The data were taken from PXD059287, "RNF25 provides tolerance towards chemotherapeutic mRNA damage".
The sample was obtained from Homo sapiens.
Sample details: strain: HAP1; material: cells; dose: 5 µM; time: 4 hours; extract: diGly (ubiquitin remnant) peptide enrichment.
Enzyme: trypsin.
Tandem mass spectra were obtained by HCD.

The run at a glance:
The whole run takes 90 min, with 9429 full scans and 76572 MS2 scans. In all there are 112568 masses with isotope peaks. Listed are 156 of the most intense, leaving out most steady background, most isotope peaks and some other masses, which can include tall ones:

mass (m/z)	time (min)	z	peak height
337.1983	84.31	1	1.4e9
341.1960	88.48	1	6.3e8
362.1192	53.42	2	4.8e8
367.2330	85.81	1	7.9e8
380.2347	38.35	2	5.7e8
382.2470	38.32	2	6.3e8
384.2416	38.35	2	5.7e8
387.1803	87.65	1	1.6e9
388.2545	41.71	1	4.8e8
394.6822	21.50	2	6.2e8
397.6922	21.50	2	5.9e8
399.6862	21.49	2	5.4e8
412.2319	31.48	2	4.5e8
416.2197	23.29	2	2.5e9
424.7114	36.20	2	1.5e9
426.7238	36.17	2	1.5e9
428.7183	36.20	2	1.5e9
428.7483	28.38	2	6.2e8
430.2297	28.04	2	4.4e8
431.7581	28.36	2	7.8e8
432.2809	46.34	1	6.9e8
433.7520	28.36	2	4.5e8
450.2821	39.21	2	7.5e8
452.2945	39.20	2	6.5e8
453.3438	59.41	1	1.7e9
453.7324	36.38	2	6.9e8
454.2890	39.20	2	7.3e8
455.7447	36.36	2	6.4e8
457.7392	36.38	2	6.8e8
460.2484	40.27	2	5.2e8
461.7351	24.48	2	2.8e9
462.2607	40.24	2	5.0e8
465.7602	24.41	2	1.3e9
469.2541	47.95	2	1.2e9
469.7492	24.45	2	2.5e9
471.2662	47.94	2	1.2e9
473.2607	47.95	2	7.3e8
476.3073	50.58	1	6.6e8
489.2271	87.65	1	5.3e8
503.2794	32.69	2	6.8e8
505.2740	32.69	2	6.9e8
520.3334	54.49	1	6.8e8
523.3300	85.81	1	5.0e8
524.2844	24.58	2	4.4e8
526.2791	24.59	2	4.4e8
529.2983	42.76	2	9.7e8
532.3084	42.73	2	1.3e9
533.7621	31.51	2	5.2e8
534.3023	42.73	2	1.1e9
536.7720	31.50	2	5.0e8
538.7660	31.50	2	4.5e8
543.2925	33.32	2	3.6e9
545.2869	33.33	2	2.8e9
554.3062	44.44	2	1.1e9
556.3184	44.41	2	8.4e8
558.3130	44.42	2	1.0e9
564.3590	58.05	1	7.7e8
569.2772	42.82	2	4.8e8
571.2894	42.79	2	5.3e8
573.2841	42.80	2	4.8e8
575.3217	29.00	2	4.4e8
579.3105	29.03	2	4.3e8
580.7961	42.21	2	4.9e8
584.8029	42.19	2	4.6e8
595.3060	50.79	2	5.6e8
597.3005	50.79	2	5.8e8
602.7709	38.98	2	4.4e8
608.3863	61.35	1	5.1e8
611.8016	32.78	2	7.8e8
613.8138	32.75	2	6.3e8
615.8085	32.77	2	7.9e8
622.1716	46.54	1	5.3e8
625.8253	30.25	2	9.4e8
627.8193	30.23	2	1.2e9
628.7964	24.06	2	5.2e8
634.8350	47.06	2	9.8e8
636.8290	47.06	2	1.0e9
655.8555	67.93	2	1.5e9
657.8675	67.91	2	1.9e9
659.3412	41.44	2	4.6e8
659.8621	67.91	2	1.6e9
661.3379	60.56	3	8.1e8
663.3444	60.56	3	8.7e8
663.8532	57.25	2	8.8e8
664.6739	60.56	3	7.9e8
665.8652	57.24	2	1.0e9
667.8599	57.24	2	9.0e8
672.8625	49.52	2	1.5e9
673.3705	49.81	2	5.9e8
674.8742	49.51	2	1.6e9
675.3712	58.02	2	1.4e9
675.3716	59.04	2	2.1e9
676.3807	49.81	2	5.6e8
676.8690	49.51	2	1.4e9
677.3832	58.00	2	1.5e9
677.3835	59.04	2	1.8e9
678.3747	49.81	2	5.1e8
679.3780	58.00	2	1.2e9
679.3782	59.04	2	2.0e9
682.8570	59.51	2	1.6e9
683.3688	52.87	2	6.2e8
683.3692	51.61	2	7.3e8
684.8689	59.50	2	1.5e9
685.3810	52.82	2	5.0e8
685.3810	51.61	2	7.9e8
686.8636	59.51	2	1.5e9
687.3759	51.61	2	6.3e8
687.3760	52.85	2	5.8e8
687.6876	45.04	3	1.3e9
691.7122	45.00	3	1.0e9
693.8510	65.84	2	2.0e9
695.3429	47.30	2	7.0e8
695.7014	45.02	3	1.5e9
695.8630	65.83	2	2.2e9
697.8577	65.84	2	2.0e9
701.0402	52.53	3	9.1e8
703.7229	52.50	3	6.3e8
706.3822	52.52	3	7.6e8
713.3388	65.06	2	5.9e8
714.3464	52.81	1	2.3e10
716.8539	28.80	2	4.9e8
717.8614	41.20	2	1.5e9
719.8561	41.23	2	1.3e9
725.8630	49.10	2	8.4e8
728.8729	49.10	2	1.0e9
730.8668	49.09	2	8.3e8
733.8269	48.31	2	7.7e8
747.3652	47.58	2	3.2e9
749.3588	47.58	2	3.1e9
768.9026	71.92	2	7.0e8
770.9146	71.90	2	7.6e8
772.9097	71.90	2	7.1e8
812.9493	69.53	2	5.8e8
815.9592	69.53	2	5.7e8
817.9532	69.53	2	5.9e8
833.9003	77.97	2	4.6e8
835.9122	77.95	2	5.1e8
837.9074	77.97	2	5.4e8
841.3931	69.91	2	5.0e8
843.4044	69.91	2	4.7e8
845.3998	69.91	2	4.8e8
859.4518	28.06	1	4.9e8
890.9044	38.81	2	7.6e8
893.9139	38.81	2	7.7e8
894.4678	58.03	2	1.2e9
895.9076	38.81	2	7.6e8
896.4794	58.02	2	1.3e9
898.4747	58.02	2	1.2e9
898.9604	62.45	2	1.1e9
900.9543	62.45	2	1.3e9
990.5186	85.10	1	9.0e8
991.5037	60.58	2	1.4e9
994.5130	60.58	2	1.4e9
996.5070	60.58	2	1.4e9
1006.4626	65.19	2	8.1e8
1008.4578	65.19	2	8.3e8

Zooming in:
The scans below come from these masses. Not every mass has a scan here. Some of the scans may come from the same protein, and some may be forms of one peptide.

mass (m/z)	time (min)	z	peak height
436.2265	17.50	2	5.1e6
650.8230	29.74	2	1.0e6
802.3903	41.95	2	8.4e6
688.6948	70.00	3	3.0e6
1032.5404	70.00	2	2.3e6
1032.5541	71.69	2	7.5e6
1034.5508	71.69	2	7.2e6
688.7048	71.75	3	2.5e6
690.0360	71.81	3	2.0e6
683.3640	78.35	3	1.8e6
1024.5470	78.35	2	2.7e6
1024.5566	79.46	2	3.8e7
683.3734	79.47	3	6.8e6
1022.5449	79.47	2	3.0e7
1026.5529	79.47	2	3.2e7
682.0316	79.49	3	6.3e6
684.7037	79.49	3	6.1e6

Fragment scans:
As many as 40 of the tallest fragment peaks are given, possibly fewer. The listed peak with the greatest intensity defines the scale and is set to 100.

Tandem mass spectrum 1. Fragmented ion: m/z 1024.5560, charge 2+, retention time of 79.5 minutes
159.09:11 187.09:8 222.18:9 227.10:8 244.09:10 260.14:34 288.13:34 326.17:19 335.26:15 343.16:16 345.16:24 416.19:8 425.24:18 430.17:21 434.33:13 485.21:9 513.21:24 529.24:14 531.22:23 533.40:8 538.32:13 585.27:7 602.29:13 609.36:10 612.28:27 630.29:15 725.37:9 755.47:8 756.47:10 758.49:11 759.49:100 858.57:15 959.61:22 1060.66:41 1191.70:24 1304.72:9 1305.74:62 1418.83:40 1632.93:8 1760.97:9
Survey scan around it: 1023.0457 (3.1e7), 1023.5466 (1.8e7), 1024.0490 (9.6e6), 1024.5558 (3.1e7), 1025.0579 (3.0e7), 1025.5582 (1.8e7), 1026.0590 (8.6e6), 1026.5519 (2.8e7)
Matched peaks: 159.09 [Imm-W] | 222.18 [y2] | 227.10 [internal PE] | 260.14 [a2] | 288.13 [b2] | 326.17 [internal VPE] | 335.26 [y3] | 343.16 [internal GADV] | 345.16 [b3] | 416.19 [b4] | 425.24 [internal VPEV] | 430.17 [internal WGAD] | 434.33 [y4] | 513.21 [b5-H2O] | 531.22 [b5] | 533.40 [y5] | 538.32 [internal PEVVL] | 602.29 [a6] | 609.36 [internal PEVVLA] | 612.28 [b6-H2O] | 630.29 [b6] | 725.37 [b7-H2O] | 759.49 [y7] | 858.57 [y8] | 959.61 [y9] | 1060.66 [y10] | 1191.70 [y11] | 1305.74 [y12] | 1418.83 [y13] | 1632.93 [y15] | 1760.97 [y17]
Rank 1: TWGADVINMTTVPEVVLAK(+4.03) - 99%

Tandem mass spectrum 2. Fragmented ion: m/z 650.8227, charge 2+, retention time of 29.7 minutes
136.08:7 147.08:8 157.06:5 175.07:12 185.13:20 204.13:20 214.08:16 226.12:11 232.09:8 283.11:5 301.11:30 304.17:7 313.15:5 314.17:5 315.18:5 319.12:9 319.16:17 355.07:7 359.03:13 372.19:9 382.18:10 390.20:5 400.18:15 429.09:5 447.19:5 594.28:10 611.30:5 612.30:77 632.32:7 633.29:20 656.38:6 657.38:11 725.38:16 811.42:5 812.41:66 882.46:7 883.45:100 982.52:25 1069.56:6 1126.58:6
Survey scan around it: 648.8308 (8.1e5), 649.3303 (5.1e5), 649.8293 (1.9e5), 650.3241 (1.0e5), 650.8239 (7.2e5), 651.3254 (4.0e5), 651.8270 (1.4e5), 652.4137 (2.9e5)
Matched peaks: 147.08 [a2] | 157.06 [b2-H2O] | 175.07 [b2] | 185.13 [y1] | 214.08 [b3-H2O] | 226.12 [internal PQ] | 232.09 [b3] | 301.11 [b4-H2O] | 313.15 [internal PQS] | 319.12 [b4] | 400.18 [b5-H2O] | 612.30 [y5] | 725.38 [y6] | 812.41 [y7] | 883.45 [y8] | 982.52 [y9] | 1069.56 [y10] | 1126.58 [y11]
Rank 1: SSGSVASLPQSDR(+10.01) - 99%

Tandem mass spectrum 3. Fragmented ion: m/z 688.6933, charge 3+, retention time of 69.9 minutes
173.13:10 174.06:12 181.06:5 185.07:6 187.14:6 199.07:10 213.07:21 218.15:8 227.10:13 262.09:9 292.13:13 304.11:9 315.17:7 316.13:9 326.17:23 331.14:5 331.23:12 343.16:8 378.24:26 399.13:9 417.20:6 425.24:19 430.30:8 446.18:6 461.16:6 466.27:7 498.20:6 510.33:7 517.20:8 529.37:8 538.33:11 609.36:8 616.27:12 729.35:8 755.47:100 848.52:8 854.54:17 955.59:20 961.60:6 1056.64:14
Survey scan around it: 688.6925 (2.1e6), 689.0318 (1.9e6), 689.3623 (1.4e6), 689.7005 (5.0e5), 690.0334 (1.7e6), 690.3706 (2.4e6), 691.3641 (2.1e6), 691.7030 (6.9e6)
Matched peaks: 218.15 [y2] | 227.10 [internal PE] | 262.09 [internal NM(+15.99)] | 292.13 [b2] | 326.17 [internal VPE] | 331.14 [b3-H2O] | 331.23 [y3] | 343.16 [internal GADV] | 378.24 [y7²⁺] | 425.24 [internal VPEV] | 430.30 [y4] | 517.20 [b5-H2O] | 529.37 [y5] | 538.33 [internal PEVVL] | 609.36 [internal PEVVLA] | 616.27 [b6-H2O] | 729.35 [b7-H2O] | 755.47 [y7] | 854.54 [y8] | 955.59 [y9] | 1056.64 [y10]
Rank 1: TW(+3.99)GADVINM(+15.99)TTVPEVVLAK - 90%

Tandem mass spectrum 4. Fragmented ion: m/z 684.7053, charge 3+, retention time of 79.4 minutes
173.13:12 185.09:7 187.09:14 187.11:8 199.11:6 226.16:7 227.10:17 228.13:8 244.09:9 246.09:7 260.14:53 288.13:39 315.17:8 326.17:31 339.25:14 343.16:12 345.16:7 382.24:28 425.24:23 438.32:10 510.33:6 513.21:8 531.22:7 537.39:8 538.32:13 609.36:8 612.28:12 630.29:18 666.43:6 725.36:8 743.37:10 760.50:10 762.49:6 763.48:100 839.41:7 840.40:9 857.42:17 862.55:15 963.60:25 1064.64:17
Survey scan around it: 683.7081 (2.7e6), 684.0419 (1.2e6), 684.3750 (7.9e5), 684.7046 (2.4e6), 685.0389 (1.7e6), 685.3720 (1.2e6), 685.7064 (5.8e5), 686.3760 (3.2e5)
Compared with scan 1, this peptide measures about 4.00 Da heavier. The peaks in common include scan 1's b2, b3, b5 and b6. Shifted by that mass: scan 1's y2 to 226.16, y3 to 339.25, y4 to 438.32, y5 to 537.39, y7 to 763.48.
Matched peaks: 199.11 [internal PE-CO] | 226.16 [y2] | 227.10 [internal PE] | 228.13 [internal IN] | 244.09 [internal GAD] | 246.09 [internal NM] | 260.14 [a2] | 288.13 [b2] | 326.17 [internal VPE] | 339.25 [y3] | 343.16 [internal GADV] | 345.16 [b3] | 382.24 [y7²⁺] | 425.24 [internal VPEV] | 438.32 [y4] | 513.21 [b5-H2O] | 531.22 [b5] | 537.39 [y5] | 538.32 [internal PEVVL] | 609.36 [internal PEVVLA] | 612.28 [b6-H2O] | 630.29 [b6] | 666.43 [y6] | 725.36 [b7-H2O] | 743.37 [b7] | 763.48 [y7] | 839.41 [b8-H2O] | 840.40 [b8-NH3] | 857.42 [b8] | 862.55 [y8] | 963.60 [y9] | 1064.64 [y10]
Rank 1: TWGADVINMTTVPEVVLAK(+8.01) - 99%

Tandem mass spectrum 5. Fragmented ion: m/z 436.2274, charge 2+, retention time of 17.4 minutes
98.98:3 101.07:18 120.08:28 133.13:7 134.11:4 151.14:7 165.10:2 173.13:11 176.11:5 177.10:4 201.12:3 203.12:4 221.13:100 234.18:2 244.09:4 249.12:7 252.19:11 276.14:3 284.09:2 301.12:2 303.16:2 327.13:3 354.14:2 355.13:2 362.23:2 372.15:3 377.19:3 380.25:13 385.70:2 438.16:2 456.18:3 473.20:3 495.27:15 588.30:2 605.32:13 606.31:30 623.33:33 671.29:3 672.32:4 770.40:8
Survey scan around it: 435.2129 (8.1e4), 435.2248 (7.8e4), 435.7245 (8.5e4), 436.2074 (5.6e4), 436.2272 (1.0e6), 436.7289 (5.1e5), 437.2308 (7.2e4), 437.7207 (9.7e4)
Matched peaks: 101.07 [Imm-Q] | 120.08 [Imm-F] | 133.13 [y1-H2O] | 134.11 [y1-NH3] | 151.14 [y1] | 221.13 [a2] | 234.18 [y2-H2O] | 244.09 [internal QD] | 249.12 [b2] | 252.19 [y2] | 276.14 [internal FQ] | 301.12 [internal QDG] | 303.16 [y6-H2O²⁺] | 362.23 [y4-H2O] | 372.15 [internal QDGA] | 380.25 [y4] | 385.70 [y7²⁺] | 495.27 [y5] | 605.32 [y6-H2O] | 606.31 [y6-NH3] | 623.33 [y6] | 770.40 [y7]
Rank 1: TFQDGATK(+4.03) - 99%

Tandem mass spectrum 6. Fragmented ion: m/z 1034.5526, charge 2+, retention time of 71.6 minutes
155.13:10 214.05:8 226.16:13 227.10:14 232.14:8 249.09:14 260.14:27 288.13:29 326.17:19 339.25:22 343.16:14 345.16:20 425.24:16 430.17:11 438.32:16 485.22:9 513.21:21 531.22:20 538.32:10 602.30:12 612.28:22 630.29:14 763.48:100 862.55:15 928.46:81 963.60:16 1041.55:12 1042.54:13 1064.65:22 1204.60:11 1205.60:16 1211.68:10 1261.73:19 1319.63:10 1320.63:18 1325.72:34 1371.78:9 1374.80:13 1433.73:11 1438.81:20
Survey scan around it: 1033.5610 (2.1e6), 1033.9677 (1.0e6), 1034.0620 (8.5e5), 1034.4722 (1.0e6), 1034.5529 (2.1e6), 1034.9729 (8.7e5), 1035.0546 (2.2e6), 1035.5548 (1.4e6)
Against scan 4, the neutral mass is about 16.00 Da heavier. The peaks in common include that scan's b6, y2, y3, y4, y7, y8, y9 and y10.
Matched peaks: 155.13 [y1] | 226.16 [y2] | 227.10 [internal PE] | 249.09 [internal M(+15.99)T] | 260.14 [a2] | 288.13 [b2] | 326.17 [internal VPE] | 339.25 [y3] | 343.16 [internal GADV] | 345.16 [b3] | 425.24 [internal VPEV] | 430.17 [internal WGAD] | 438.32 [y4] | 513.21 [b5-H2O] | 531.22 [b5] | 612.28 [b6-H2O] | 630.29 [b6] | 763.48 [y7] | 862.55 [y8] | 963.60 [y9] | 1064.65 [y10] | 1211.68 [y11] | 1261.73 [y12-CH4SO] | 1325.72 [y12] | 1374.80 [y13-CH4SO] | 1438.81 [y13]
Rank 1: TWGADVINM(+15.99)TTVPEVVLAK(+8.01) - 99%

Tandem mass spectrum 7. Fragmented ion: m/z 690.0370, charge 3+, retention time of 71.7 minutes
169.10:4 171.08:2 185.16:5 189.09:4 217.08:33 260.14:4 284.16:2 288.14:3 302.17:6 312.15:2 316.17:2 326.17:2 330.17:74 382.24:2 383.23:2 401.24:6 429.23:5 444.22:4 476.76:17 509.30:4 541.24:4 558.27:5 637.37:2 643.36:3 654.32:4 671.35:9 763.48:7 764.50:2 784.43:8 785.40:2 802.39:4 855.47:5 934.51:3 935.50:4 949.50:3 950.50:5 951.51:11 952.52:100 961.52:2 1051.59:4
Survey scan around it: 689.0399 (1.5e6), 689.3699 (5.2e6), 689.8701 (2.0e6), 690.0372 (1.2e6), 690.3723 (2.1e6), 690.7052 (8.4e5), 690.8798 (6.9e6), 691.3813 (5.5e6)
Matched peaks: none
Rank 1: no peptide assigned

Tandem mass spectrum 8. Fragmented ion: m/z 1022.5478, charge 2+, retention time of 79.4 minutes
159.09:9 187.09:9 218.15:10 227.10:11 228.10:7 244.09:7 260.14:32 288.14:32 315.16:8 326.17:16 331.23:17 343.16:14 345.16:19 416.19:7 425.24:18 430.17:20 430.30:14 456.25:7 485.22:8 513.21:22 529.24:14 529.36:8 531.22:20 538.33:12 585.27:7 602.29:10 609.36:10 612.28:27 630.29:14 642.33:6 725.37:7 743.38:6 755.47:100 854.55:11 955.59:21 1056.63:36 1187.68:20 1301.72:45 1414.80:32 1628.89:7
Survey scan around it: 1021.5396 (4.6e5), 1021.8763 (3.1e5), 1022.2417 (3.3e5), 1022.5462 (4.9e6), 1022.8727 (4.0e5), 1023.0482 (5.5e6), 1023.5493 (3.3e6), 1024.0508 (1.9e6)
Against scan 1, the neutral mass is about 4.02 Da lighter. Recurring here: that scan's b2, b3, b4, b5 and b6. Shifted by that mass: that scan's y3 to 331.23, y4 to 430.30, y7 to 755.47, y9 to 955.59, y10 to 1056.63.
Matched peaks: 159.09 [Imm-W] | 218.15 [y2] | 227.10 [internal PE] | 260.14 [a2] | 288.14 [b2] | 326.17 [internal VPE] | 331.23 [y3] | 343.16 [internal GADV] | 345.16 [b3] | 416.19 [b4] | 425.24 [internal VPEV] | 430.17 [internal WGAD] | 430.30 [y4] | 513.21 [b5-H2O] | 531.22 [b5] | 538.33 [internal PEVVL] | 602.29 [a6] | 609.36 [internal PEVVLA] | 612.28 [b6-H2O] | 630.29 [b6] | 725.37 [b7-H2O] | 743.38 [b7] | 755.47 [y7] | 955.59 [y9] | 1056.63 [y10] | 1187.68 [y11] | 1301.72 [y12] | 1414.80 [y13] | 1628.89 [y15]
Rank 1: TWGADVINMTTVPEVVLAK - 99%

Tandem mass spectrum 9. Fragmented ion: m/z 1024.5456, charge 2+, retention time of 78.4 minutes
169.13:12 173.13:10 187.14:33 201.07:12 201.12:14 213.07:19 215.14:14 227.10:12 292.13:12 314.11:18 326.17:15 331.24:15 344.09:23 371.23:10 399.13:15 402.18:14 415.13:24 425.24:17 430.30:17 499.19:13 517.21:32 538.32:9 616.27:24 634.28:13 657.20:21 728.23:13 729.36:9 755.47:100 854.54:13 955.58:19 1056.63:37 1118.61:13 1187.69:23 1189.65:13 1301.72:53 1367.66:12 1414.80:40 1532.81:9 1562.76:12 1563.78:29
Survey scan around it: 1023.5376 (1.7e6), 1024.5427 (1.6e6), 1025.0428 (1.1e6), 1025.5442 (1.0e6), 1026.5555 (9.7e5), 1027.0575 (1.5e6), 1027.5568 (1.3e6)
Compared with scan 8, this peptide measures about 4.00 Da heavier. Shared peaks include that scan's y3, y4, y7, y9, y10, y12 and y13. Shifted by that mass: that scan's b2 to 292.13, b6 to 634.28.
Matched peaks: 201.12 [y2-NH3] | 227.10 [internal PE] | 292.13 [b2] | 326.17 [internal VPE] | 331.24 [y3] | 402.18 [b4-H2O] | 425.24 [internal VPEV] | 430.30 [y4] | 517.21 [b5-H2O] | 538.32 [internal PEVVL] | 616.27 [b6-H2O] | 634.28 [b6] | 729.36 [b7-H2O] | 755.47 [y7] | 854.54 [y8] | 955.58 [y9] | 1056.63 [y10] | 1301.72 [y12] | 1414.80 [y13]
Rank 1: TW(+3.99)GADVINMTTVPEVVLAK - 90%

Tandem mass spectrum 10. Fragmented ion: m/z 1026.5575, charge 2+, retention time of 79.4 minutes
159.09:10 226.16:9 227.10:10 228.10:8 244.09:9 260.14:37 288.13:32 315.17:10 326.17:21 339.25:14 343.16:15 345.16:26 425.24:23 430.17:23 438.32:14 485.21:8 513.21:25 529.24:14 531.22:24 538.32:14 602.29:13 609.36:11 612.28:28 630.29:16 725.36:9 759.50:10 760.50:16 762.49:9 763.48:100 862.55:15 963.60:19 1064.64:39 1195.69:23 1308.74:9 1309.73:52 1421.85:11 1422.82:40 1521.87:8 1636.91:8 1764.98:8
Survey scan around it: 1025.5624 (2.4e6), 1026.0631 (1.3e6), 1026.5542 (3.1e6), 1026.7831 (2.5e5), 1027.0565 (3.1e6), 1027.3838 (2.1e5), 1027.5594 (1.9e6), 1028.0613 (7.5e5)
The same neutral mass as scan 4, at another charge and at about the same time. The peaks in common include scan 4's b6, y2, y3, y4, y7, y8, y9 and y10.
Matched peaks: 159.09 [Imm-W] | 226.16 [y2] | 227.10 [internal PE] | 244.09 [internal GAD] | 260.14 [a2] | 288.13 [b2] | 326.17 [internal VPE] | 339.25 [y3] | 343.16 [internal GADV] | 345.16 [b3] | 425.24 [internal VPEV] | 430.17 [internal WGAD] | 438.32 [y4] | 513.21 [b5-H2O] | 531.22 [b5] | 538.32 [internal PEVVL] | 602.29 [a6] | 609.36 [internal PEVVLA] | 612.28 [b6-H2O] | 630.29 [b6] | 725.36 [b7-H2O] | 763.48 [y7] | 862.55 [y8] | 963.60 [y9] | 1064.64 [y10] | 1195.69 [y11] | 1309.73 [y12] | 1422.82 [y13] | 1521.87 [y14] | 1636.91 [y15] | 1764.98 [y17]
Rank 1: TWGADVINMTTVPEVVLAK(+8.01) - 99%

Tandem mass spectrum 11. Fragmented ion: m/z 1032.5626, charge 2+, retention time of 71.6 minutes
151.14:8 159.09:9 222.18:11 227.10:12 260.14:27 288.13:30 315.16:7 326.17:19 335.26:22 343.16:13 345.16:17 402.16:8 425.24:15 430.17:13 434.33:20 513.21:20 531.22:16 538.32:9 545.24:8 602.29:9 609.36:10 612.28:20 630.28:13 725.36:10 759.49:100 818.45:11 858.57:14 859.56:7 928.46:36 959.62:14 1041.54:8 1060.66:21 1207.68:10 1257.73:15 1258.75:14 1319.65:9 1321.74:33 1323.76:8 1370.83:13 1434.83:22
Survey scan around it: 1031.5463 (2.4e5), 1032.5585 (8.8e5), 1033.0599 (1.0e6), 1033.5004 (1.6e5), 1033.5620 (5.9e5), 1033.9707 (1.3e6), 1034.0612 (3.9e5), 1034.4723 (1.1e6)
Against scan 1, this peptide measures about 16.01 Da heavier. The peaks in common include that scan's b6, y2, y3, y4, y7, y8, y9 and y10. Shifted by that mass: scan 1's y12 to 1321.74, y13 to 1434.83.
Matched peaks: 151.14 [y1] | 159.09 [Imm-W] | 222.18 [y2] | 227.10 [internal PE] | 260.14 [a2] | 288.13 [b2] | 326.17 [internal VPE] | 335.26 [y3] | 343.16 [internal GADV] | 345.16 [b3] | 425.24 [internal VPEV] | 430.17 [internal WGAD] | 434.33 [y4] | 513.21 [b5-H2O] | 531.22 [b5] | 538.32 [internal PEVVL] | 602.29 [a6] | 609.36 [internal PEVVLA] | 612.28 [b6-H2O] | 630.28 [b6] | 725.36 [b7-H2O] | 759.49 [y7] | 858.57 [y8] | 959.62 [y9] | 1060.66 [y10] | 1207.68 [y11] | 1321.74 [y12] | 1434.83 [y13]
Rank 1: TWGADVINM(+15.99)TTVPEVVLAK(+4.03) - 90%

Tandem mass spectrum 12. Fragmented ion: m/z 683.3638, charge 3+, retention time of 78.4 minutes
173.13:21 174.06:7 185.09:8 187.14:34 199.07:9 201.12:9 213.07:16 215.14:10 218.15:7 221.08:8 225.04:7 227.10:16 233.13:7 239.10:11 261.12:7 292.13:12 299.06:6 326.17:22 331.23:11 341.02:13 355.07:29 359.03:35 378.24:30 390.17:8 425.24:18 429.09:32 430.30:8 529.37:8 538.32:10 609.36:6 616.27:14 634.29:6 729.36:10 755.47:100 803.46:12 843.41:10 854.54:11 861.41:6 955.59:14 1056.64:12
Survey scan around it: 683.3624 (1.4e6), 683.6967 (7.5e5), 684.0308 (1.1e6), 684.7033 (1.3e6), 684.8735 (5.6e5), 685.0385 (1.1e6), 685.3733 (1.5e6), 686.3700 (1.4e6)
Same neutral mass as scan 9, in a different charge state and at about the same time. Recurring here: that scan's b2, b6, y3, y4, y7, y8, y9 and y10.
Matched peaks: 201.12 [y2-NH3] | 218.15 [y2] | 227.10 [internal PE] | 292.13 [b2] | 326.17 [internal VPE] | 331.23 [y3] | 378.24 [y7²⁺] | 425.24 [internal VPEV] | 430.30 [y4] | 529.37 [y5] | 538.32 [internal PEVVL] | 609.36 [internal PEVVLA] | 616.27 [b6-H2O] | 634.29 [b6] | 729.36 [b7-H2O] | 755.47 [y7] | 843.41 [b8-H2O] | 854.54 [y8] | 861.41 [b8] | 955.59 [y9] | 1056.64 [y10]
Rank 1: TW(+3.99)GADVINMTTVPEVVLAK - 90%

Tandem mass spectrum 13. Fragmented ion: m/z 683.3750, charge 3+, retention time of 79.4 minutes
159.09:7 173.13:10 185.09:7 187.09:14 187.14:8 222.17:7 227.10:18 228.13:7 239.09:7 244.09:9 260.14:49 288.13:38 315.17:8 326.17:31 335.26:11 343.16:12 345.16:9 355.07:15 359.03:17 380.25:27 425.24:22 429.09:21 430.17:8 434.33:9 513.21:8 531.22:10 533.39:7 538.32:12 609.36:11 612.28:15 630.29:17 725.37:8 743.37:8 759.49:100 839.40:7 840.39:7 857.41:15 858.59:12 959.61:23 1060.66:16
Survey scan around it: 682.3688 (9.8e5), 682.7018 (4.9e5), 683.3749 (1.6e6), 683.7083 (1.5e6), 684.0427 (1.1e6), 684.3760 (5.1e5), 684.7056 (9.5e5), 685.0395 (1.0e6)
Same neutral mass as scan 1, in a different charge state and at about the same time. The peaks in common include scan 1's b6, y2, y3, y4, y5, y7, y9 and y10.
Matched peaks: 159.09 [Imm-W] | 222.17 [y2] | 227.10 [internal PE] | 228.13 [internal IN] | 244.09 [internal GAD] | 260.14 [a2] | 288.13 [b2] | 326.17 [internal VPE] | 335.26 [y3] | 343.16 [internal GADV] | 345.16 [b3] | 380.25 [y7²⁺] | 425.24 [internal VPEV] | 430.17 [internal WGAD] | 434.33 [y4] | 513.21 [b5-H2O] | 531.22 [b5] | 533.39 [y5] | 538.32 [internal PEVVL] | 609.36 [internal PEVVLA] | 612.28 [b6-H2O] | 630.29 [b6] | 725.37 [b7-H2O] | 743.37 [b7] | 759.49 [y7] | 839.40 [b8-H2O] | 840.39 [b8-NH3] | 857.41 [b8] | 959.61 [y9] | 1060.66 [y10]
Rank 1: TWGADVINMTTVPEVVLAK(+4.03) - 99%

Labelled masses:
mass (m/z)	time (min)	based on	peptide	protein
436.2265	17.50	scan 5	TFQDGATK(+4.03)	CLASP2 (or a close relative)
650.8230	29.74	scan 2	SSGSVASLPQSDR(+10.01)	CLASP2 (or a close relative)
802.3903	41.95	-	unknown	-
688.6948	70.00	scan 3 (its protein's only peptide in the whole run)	TW(+3.99)GADVINM(+15.99)TTVPEVVLAK	MTAP (rests on one peptide)
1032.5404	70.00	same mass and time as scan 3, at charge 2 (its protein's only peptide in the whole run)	TW(+3.99)GADVINM(+15.99)TTVPEVVLAK	MTAP (rests on one peptide)
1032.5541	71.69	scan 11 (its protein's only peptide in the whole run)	TWGADVINM(+15.99)TTVPEVVLAK(+4.03)	MTAP (rests on one peptide)
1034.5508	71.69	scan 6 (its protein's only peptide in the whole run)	TWGADVINM(+15.99)TTVPEVVLAK(+8.01)	MTAP (rests on one peptide)
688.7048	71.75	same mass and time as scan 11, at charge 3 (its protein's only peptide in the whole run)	TWGADVINM(+15.99)TTVPEVVLAK(+4.03)	MTAP (rests on one peptide)
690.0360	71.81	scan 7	unknown	-
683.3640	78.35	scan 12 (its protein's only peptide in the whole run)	TW(+3.99)GADVINMTTVPEVVLAK	MTAP (rests on one peptide)
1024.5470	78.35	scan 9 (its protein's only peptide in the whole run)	TW(+3.99)GADVINMTTVPEVVLAK	MTAP (rests on one peptide)
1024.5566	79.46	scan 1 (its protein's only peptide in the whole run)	TWGADVINMTTVPEVVLAK(+4.03)	MTAP (rests on one peptide)
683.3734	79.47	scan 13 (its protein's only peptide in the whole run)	TWGADVINMTTVPEVVLAK(+4.03)	MTAP (rests on one peptide)
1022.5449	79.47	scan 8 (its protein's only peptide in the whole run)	TWGADVINMTTVPEVVLAK	MTAP (rests on one peptide)
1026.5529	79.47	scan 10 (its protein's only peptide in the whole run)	TWGADVINMTTVPEVVLAK(+8.01)	MTAP (rests on one peptide)
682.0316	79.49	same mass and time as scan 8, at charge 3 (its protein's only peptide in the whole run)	TWGADVINMTTVPEVVLAK	MTAP (rests on one peptide)
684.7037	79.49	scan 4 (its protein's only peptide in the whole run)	TWGADVINMTTVPEVVLAK(+8.01)	MTAP (rests on one peptide)

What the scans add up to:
- Scans 2 and 5: 2 peptides of Isoform 3 of CLIP-associating protein 2 (CLASP2, O75122-3). These scans cover residues 544-556 and 1087-1094 of its 1515 residues. Each could also come from a close relative.